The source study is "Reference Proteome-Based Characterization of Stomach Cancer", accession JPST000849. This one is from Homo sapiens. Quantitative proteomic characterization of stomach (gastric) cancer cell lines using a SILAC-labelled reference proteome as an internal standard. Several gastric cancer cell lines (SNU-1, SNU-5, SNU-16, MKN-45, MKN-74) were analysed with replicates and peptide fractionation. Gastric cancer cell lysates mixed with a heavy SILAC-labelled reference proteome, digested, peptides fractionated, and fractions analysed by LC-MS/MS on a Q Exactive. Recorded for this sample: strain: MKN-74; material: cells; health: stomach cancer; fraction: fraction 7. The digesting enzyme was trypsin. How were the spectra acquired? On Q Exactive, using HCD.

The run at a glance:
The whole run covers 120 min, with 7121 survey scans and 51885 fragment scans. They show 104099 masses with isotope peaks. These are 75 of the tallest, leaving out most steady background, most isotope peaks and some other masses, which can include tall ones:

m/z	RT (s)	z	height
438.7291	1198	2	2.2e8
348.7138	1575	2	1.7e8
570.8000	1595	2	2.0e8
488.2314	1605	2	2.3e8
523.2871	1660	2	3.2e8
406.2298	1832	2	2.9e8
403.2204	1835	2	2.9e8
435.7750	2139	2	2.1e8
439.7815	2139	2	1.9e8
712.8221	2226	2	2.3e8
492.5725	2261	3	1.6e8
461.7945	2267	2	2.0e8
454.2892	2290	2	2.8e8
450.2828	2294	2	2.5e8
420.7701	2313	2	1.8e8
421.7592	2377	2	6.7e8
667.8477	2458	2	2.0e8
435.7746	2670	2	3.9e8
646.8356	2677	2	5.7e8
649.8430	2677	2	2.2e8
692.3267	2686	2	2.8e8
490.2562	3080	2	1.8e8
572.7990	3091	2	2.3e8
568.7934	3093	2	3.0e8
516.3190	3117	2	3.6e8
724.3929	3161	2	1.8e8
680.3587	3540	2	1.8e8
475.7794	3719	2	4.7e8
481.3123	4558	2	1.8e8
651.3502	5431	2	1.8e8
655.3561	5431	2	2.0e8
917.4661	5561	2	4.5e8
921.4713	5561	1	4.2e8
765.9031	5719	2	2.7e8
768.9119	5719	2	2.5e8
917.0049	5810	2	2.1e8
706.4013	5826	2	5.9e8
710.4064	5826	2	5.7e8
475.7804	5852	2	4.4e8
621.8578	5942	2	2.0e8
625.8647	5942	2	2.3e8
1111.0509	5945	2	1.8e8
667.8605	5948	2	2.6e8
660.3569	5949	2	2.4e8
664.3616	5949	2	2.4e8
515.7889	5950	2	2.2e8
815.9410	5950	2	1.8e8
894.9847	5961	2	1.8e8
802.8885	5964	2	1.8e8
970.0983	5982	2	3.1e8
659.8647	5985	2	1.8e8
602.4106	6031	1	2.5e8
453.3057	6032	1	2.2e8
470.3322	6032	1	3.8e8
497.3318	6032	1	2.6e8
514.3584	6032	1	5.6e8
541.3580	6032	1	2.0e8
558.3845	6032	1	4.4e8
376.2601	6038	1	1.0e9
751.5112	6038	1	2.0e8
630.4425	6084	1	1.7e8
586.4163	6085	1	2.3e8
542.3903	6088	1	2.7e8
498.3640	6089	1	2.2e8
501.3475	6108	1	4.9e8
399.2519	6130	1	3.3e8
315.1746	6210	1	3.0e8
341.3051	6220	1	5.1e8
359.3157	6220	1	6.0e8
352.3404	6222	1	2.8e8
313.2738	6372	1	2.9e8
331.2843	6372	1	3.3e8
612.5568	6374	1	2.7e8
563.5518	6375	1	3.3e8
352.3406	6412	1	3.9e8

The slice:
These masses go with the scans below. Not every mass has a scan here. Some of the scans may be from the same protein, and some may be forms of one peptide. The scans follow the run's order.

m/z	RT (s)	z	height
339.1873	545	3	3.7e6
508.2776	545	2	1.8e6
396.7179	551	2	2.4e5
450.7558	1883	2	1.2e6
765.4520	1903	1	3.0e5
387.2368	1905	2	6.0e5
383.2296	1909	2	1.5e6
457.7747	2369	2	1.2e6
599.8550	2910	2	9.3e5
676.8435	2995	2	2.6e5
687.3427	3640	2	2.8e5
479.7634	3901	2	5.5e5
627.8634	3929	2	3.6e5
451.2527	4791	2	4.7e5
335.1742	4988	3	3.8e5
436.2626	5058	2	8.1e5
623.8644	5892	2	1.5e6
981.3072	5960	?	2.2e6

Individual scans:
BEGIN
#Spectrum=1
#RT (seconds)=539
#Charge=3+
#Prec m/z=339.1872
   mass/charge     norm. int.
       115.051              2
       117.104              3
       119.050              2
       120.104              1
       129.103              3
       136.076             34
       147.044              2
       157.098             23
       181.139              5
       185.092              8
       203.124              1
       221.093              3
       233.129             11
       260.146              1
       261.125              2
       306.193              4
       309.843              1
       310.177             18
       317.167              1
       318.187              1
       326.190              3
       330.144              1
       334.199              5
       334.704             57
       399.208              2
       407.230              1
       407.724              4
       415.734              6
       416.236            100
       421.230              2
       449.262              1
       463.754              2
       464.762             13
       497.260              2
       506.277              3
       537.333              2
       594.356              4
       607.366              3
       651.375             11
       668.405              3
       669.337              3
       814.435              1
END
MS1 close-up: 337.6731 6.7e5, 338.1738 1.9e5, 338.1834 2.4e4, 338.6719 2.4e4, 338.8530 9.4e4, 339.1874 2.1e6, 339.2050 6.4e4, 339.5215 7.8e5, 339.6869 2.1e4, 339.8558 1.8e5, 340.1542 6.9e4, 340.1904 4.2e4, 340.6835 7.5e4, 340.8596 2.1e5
Potential peptides: {"SPYGGGR[Label:13C(6)]PGR[Label:13C(6)]": "very high, 99%"}
Protein: Small ribosomal subunit protein uS4 (RPS9, P46781)
Peak annotations:
mz,ion
181.139,y1
306.193,y6++
668.405,y7
334.704,y7++
416.236,y8++
464.762,y9++
310.177,y9+++
185.092,b2
318.187,y3-NH3
537.333,y5-NH3
594.356,y6-NH3
651.375,y7-NH3
326.190,y7-NH3++
814.435,y8-NH3
407.724,y8-NH3++
330.144,b3-H2O
157.098,a2
115.051,internal-GG
221.093,internal-YG
233.129,internal-PY-CO
261.125,internal-PY
136.076,Y immonium

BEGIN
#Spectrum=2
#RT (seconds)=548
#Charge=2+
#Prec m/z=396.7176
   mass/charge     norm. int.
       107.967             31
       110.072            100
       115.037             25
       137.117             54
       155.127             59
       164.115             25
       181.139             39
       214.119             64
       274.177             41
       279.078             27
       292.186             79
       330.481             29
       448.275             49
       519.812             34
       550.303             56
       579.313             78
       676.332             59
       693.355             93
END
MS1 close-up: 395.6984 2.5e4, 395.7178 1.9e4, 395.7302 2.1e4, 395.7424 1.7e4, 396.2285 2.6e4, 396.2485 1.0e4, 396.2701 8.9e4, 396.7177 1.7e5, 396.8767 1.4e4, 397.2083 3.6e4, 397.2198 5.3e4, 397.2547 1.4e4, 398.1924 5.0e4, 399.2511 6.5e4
Potential peptides: {"VNMGVHK[Label:13C(6)15N(2)]": "very high, 99%"}
Protein: Protein FAM91A1 (FAM91A1, Q658Y4)
Peak annotations:
mz,ion
155.127,y1
292.186,y2
448.275,y4
579.313,y5
693.355,y6
214.119,b2
137.117,y1-H2O
274.177,y2-H2O
676.332,y6-NH3
110.072,H immonium

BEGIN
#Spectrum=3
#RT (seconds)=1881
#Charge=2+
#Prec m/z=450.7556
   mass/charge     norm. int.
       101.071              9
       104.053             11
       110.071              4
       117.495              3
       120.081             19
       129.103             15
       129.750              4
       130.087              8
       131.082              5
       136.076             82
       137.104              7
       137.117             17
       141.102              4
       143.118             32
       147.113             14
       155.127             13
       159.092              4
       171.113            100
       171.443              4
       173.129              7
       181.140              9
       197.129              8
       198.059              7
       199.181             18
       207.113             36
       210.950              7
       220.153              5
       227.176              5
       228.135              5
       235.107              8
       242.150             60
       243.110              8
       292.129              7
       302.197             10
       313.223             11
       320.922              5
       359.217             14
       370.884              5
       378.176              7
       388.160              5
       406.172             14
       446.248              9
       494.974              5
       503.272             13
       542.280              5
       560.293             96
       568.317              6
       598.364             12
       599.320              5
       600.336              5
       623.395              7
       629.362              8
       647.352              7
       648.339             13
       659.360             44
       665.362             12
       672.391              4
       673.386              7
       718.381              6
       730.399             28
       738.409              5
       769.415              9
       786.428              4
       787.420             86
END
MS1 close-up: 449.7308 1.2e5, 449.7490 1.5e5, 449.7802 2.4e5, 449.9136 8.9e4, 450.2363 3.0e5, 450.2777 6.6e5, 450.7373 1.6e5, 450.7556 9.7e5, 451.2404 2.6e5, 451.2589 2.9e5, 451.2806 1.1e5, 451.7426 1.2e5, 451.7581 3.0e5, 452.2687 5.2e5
Potential peptides: {"LGAVGGSGFK[Label:13C(6)15N(2)]": "very high, 99%"}
Protein: Elongator complex protein 1 (ELP1, O95163)
Peak annotations:
mz,ion
155.127,y1
302.197,y2
359.217,y3
446.248,y4
503.272,y5
560.293,y6
659.360,y7
730.399,y8
787.420,y9
171.113,b2
242.150,b3
599.320,b8
137.117,y1-H2O
542.280,y6-H2O
769.415,y9-H2O
143.118,a2
228.135,internal-GAV
292.129,internal-SGF
120.081,F immonium

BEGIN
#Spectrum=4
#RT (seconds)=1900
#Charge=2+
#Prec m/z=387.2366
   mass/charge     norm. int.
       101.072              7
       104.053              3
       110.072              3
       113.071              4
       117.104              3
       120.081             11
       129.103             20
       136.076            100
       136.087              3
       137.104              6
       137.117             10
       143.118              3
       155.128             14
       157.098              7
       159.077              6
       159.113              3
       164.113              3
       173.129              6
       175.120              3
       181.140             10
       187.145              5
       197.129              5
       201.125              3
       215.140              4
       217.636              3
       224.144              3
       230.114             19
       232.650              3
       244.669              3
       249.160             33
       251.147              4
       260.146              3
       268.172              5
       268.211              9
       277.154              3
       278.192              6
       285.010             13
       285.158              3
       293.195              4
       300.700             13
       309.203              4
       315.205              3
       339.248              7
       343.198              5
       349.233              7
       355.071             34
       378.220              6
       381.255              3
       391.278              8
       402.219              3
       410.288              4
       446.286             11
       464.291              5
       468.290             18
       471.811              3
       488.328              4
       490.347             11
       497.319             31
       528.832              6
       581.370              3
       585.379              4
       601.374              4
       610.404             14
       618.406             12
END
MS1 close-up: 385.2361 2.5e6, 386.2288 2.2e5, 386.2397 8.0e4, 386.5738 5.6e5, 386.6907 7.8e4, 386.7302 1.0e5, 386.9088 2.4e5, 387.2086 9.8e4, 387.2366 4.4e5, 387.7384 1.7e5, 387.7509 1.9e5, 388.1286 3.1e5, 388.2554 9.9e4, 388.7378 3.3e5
Potential peptides: {"YLSAALK[Label:13C(6)15N(2)]": "very high, 99%"}
Protein: BAR/IMD domain-containing adapter protein 2 (BAIAP2, Q9UQB8)
Peak annotations:
mz,ion
155.128,y1
268.211,y2
339.248,y3
410.288,y4
497.319,y5
249.160,y5++
610.404,y6
277.154,b2
137.117,y1-H2O
230.114,internal-SAA
343.198,internal-LSAA
136.076,Y immonium

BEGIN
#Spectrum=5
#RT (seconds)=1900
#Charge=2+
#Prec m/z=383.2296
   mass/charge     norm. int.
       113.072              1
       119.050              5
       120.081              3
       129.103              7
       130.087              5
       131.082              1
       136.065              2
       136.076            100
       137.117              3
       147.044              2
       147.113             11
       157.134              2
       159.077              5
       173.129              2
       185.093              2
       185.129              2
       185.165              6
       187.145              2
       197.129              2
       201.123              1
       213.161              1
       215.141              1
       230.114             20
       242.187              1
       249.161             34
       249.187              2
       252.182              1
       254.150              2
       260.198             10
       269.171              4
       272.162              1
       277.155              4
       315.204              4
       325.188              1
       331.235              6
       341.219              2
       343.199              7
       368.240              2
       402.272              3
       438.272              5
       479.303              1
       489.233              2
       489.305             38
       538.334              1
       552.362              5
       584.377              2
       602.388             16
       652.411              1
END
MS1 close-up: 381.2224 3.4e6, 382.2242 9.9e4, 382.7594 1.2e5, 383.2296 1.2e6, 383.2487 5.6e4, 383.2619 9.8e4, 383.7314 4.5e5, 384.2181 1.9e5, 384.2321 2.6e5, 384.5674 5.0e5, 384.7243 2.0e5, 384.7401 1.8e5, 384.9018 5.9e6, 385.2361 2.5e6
Against scan 4, this peptide measures about 8.01 Da lighter. Shared peaks include that scan's b2. Moved by the same mass: scan 4's y1 to 147.113, y2 to 260.198, y3 to 331.235, y4 to 402.272, y5 to 489.305.
Potential peptides: {"YLSAALK": "very high, 99%"}
Protein: BAR/IMD domain-containing adapter protein 2 (BAIAP2, Q9UQB8)
Peak annotations:
mz,ion
147.113,y1
260.198,y2
331.235,y3
402.272,y4
489.305,y5
602.388,y6
277.155,b2
129.103,y1-H2O
130.087,y1-NH3
242.187,y2-H2O
584.377,y6-H2O
249.161,a2
131.082,internal-SA-CO
157.134,internal-AL-CO
159.077,internal-SA
173.129,internal-LS-CO
185.129,internal-AL
201.123,internal-LS
230.114,internal-SAA
254.150,internal-LSA-H2O
272.162,internal-LSA
343.199,internal-LSAA
136.076,Y immonium

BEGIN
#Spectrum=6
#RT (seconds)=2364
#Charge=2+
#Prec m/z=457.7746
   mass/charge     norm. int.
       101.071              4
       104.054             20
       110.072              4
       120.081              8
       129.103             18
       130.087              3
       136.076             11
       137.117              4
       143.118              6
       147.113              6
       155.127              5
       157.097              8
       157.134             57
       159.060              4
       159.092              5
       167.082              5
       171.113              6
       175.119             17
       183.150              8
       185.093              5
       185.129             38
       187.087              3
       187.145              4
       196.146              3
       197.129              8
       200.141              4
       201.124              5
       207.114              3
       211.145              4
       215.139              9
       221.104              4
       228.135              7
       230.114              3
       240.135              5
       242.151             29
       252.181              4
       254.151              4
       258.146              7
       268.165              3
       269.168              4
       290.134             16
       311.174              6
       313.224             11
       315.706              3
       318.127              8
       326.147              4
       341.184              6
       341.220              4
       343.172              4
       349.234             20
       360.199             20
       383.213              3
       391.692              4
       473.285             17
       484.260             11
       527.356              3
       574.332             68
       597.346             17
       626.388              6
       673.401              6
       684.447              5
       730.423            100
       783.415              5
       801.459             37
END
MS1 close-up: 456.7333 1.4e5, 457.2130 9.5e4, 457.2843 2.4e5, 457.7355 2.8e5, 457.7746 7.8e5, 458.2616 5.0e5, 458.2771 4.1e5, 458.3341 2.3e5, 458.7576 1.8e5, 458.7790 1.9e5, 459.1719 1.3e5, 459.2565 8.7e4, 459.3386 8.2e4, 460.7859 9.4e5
Potential peptides: {"LAGVTLGQR": "very high, 99%"}
Protein: DNA (cytosine-5)-methyltransferase 1 (DNMT1, P26358)
Peak annotations:
mz,ion
175.119,y1
360.199,y3
473.285,y4
574.332,y5
673.401,y6
730.423,y7
801.459,y8
185.129,b2
242.151,b3
341.220,b4
343.172,y3-NH3
157.134,a2
313.224,a4
129.103,internal-GV-CO
143.118,internal-LG-CO
157.097,internal-GV
171.113,internal-LG
187.145,internal-TL-CO
197.129,internal-TL-H2O
201.124,internal-VT
215.139,internal-TL
228.135,internal-AGV
240.135,internal-GVT-H2O
258.146,internal-GVT
101.071,Q immonium

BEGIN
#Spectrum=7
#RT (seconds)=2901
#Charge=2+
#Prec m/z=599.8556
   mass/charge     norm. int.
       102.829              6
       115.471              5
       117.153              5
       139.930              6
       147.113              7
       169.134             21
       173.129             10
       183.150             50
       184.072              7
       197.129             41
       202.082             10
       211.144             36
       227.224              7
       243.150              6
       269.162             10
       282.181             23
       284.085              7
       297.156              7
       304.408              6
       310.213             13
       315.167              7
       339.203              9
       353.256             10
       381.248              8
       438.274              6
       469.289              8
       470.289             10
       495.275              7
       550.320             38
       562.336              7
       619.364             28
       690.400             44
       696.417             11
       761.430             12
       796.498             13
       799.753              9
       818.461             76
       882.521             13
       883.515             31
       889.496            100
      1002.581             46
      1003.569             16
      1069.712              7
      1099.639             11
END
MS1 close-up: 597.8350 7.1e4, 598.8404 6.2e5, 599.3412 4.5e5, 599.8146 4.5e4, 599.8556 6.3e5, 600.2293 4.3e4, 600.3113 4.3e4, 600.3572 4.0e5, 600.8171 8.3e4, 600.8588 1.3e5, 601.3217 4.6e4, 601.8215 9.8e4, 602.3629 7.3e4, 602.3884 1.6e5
Potential peptides: {"VPLAGAAGGPGIGR[Label:13C(6)]": "very high, 99%"}
Protein: Small nuclear ribonucleoprotein-associated proteins B and B' (SNRPB, P14678)
Peak annotations:
mz,ion
562.336,y6
619.364,y7
690.400,y8
761.430,y9
818.461,y10
889.496,y11
1002.581,y12
1099.639,y13
550.320,y13++
197.129,b2
310.213,b3
381.248,b4
438.274,b5
169.134,a2
353.256,a4
183.150,internal-PL-CO
211.144,internal-PL
282.181,internal-PLA
339.203,internal-PLAG

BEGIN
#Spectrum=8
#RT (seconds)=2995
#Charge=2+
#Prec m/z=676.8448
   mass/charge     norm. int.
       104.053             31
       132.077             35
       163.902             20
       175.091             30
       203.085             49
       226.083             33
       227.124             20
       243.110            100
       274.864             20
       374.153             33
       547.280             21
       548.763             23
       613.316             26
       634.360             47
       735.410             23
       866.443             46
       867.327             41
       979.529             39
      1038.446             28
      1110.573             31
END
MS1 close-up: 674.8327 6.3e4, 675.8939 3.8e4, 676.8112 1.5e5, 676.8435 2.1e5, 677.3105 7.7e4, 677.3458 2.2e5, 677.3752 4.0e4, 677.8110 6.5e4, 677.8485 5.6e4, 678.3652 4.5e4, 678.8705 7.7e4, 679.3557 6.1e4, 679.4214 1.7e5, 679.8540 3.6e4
Potential peptides: {"NQMLMTPTSAPR[Label:13C(6)]": "high, 90%"}
Protein: Inner centromere protein (INCENP, Q9NQS7)
Peak annotations:
mz,ion
634.360,y6
735.410,y7
866.443,y8
979.529,y9
1110.573,y10
243.110,b2
374.153,b3
547.280,y10-NH3++
226.083,b2-NH3
104.053,M immonium

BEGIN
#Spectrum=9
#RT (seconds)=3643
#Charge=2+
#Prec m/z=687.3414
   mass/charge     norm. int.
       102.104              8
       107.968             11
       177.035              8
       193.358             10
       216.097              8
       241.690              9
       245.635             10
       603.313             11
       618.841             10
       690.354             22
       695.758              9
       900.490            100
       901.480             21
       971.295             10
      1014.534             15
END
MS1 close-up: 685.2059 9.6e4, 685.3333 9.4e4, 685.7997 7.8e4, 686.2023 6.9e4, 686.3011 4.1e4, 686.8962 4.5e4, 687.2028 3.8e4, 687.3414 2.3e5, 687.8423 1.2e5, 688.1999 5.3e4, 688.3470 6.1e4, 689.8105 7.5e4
Potential peptides: {"SGNTNPLSSFSTR[Label:13C(6)]": "high, 90%"}
Protein: Proto-oncogene c-Rel (REL, Q04864)
Peak annotations:
mz,ion
603.313,y5
690.354,y6
900.490,y8
1014.534,y9
216.097,internal-NT

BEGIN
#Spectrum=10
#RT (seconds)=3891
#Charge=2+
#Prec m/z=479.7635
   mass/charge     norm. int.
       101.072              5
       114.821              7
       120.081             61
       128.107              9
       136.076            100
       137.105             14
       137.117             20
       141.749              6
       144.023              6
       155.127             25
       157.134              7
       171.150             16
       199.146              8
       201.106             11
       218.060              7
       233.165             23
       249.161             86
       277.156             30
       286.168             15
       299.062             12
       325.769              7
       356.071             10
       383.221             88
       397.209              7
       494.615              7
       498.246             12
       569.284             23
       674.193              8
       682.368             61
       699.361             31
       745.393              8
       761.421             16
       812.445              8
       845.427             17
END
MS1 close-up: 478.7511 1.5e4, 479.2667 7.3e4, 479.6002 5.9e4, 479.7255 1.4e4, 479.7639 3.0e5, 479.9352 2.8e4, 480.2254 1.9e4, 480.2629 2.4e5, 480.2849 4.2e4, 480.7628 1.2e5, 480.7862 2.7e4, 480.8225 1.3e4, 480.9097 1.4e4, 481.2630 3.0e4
Potential peptides: {"LYLADPMK[Label:13C(6)15N(2)]": "very high, 99%"}
Protein: Signal recognition particle 9 kDa protein (SRP9, P49458)
Peak annotations:
mz,ion
155.127,y1
286.168,y2
383.221,y3
498.246,y4
569.284,y5
682.368,y6
845.427,y7
277.156,b2
137.117,y1-H2O
249.161,a2
397.209,internal-LADP
136.076,Y immonium

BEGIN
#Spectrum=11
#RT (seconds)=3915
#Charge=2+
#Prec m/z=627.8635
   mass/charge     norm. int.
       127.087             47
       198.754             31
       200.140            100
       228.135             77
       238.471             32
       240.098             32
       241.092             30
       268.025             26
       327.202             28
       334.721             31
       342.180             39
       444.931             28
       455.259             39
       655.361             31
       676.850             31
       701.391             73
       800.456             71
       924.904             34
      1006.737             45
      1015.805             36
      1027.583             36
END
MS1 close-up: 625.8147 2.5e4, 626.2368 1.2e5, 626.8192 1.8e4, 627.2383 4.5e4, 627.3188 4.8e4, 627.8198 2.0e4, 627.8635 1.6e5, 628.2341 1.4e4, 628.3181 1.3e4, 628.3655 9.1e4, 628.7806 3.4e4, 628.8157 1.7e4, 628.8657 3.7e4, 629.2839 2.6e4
Potential peptides: {"NLNLVSSTASIK[Label:13C(6)15N(2)]": "moderate, 80%"}
Protein: Rho GTPase-activating protein 35 (ARHGAP35, Q9NRY4), if the peptide is right
Peak annotations:
mz,ion
701.391,y7
800.456,y8
1027.583,y10
228.135,b2
342.180,b3
455.259,b4
200.140,a2
327.202,internal-NLV

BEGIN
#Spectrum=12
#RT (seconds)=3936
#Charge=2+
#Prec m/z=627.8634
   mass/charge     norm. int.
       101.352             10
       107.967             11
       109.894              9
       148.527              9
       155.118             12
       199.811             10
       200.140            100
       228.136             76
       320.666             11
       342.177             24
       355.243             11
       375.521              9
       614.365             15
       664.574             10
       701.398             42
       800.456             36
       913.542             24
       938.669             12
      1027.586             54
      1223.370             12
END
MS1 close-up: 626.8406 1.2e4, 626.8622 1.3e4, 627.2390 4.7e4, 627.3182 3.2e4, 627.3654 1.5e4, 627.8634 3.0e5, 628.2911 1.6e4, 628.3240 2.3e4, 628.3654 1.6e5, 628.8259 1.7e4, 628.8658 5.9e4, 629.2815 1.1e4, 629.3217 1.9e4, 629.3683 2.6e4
Potential peptides: {"NLNLVSSTASIK[Label:13C(6)15N(2)]": "very high, 99%"}
Protein: Rho GTPase-activating protein 35 (ARHGAP35, Q9NRY4)
Peak annotations:
mz,ion
355.243,y3
614.365,y6
701.398,y7
800.456,y8
913.542,y9
1027.586,y10
228.136,b2
342.177,b3
200.140,a2

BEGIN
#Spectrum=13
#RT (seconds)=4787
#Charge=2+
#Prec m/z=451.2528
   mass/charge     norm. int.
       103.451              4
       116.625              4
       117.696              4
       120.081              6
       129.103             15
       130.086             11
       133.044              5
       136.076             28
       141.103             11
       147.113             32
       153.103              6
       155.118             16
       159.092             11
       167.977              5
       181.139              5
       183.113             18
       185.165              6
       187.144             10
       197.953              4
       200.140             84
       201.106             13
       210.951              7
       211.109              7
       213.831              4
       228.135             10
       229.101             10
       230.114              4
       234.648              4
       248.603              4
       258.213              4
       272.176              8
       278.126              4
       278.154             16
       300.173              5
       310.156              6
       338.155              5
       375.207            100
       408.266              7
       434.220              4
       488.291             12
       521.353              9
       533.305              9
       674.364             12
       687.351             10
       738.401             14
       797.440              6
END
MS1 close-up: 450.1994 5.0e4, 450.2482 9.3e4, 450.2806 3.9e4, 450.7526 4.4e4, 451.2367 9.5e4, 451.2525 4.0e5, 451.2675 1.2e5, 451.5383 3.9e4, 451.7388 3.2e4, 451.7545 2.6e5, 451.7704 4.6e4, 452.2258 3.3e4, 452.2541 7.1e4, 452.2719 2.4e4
Potential peptides: {"NIWIPMK": "very high, 99%"}
Protein: ATP synthase F(0) complex subunit j, mitochondrial (ATP5MJ, P56378)
Peak annotations:
mz,ion
147.113,y1
278.154,y2
375.207,y3
488.291,y4
674.364,y5
228.135,b2
129.103,y1-H2O
130.086,y1-NH3
211.109,b2-NH3
200.140,a2
201.106,internal-PM-CO
229.101,internal-PM
272.176,internal-IW-CO
300.173,internal-IW
159.092,W immonium

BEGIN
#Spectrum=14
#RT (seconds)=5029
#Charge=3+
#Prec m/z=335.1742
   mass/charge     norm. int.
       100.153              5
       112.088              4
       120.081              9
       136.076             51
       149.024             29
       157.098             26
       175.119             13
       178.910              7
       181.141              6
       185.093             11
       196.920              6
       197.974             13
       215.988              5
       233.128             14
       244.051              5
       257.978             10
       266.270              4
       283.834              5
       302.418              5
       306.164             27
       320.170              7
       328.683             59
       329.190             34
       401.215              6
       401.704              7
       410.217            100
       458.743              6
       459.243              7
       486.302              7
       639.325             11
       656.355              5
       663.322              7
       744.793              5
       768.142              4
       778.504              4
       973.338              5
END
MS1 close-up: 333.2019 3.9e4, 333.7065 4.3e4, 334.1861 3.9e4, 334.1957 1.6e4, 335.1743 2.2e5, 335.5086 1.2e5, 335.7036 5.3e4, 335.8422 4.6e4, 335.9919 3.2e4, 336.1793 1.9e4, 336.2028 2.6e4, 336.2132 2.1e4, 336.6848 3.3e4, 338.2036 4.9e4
Relative to scan 1, the neutral mass is about 12.04 Da lighter. Shared peaks include that scan's b2. Shifted by that mass, divided by the ion's charge: that scan's y7 to 656.355, y7++ to 328.683, y8++ to 410.217, y9++ to 458.743, y9+++ to 306.164.
Potential peptides: {"SPYGGGRPGR": "very high, 99%"}
Protein: Small ribosomal subunit protein uS4 (RPS9, P46781)
Peak annotations:
mz,ion
175.119,y1
329.190,y3
656.355,y7
328.683,y7++
410.217,y8++
458.743,y9++
306.164,y9+++
185.093,b2
639.325,y7-NH3
320.170,y7-NH3++
401.704,y8-NH3++
157.098,a2
112.088,R-NH3 immonium
136.076,Y immonium

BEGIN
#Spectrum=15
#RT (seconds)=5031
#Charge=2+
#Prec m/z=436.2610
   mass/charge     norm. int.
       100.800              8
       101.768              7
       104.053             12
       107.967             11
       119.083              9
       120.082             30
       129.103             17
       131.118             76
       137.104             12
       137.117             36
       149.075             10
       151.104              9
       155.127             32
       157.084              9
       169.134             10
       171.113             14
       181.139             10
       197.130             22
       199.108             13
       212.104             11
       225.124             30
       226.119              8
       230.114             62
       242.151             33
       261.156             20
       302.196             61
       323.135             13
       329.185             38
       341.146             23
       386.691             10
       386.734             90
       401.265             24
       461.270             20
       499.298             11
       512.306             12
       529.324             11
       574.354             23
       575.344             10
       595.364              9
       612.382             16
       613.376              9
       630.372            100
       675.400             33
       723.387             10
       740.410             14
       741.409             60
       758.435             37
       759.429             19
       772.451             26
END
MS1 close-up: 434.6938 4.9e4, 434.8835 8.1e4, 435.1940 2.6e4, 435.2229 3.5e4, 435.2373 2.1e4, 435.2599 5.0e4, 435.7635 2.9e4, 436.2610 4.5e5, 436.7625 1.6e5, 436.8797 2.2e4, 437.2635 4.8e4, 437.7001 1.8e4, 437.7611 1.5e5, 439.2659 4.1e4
Potential peptides: {"LQTQVFK[Label:13C(6)15N(2)]": "very high, 99%"}
Protein: Small ribosomal subunit protein uS4 (RPS9, P46781)
Peak annotations:
mz,ion
155.127,y1
302.196,y2
401.265,y3
529.324,y4
630.372,y5
758.435,y6
242.151,b2
137.117,y1-H2O
741.409,y6-NH3
225.124,b2-NH3
329.185,internal-TQV
120.082,F immonium

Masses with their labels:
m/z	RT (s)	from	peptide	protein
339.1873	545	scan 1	SPYGGGR[Label:13C(6)]PGR[Label:13C(6)]	RPS9
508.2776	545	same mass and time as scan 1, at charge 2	SPYGGGR[Label:13C(6)]PGR[Label:13C(6)]	RPS9
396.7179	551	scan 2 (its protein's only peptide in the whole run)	VNMGVHK[Label:13C(6)15N(2)]	FAM91A1 (rests on one peptide)
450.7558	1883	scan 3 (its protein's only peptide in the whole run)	LGAVGGSGFK[Label:13C(6)15N(2)]	ELP1 (rests on one peptide)
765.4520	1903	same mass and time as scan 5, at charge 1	YLSAALK	BAIAP2
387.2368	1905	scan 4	YLSAALK[Label:13C(6)15N(2)]	BAIAP2
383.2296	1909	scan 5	YLSAALK	BAIAP2
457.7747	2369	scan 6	LAGVTLGQR	DNMT1
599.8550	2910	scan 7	VPLAGAAGGPGIGR[Label:13C(6)]	SNRPB
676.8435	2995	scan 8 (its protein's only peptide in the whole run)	NQMLMTPTSAPR[Label:13C(6)]	INCENP (rests on one peptide)
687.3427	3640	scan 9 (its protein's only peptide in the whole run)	SGNTNPLSSFSTR[Label:13C(6)]	REL (rests on one peptide)
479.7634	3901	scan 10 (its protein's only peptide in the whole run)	LYLADPMK[Label:13C(6)15N(2)]	SRP9 (rests on one peptide)
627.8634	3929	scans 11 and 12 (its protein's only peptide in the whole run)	NLNLVSSTASIK[Label:13C(6)15N(2)]	ARHGAP35 (rests on one peptide)
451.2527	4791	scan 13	NIWIPMK	ATP5MJ
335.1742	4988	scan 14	SPYGGGRPGR	RPS9
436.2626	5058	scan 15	LQTQVFK[Label:13C(6)15N(2)]	RPS9
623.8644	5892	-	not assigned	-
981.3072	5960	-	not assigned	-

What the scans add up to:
- Scans 1, 14 and 15: 2 peptides of Small ribosomal subunit protein uS4 (RPS9, P46781). These scans cover residues 110-116 and 163-172 of its 194 residues.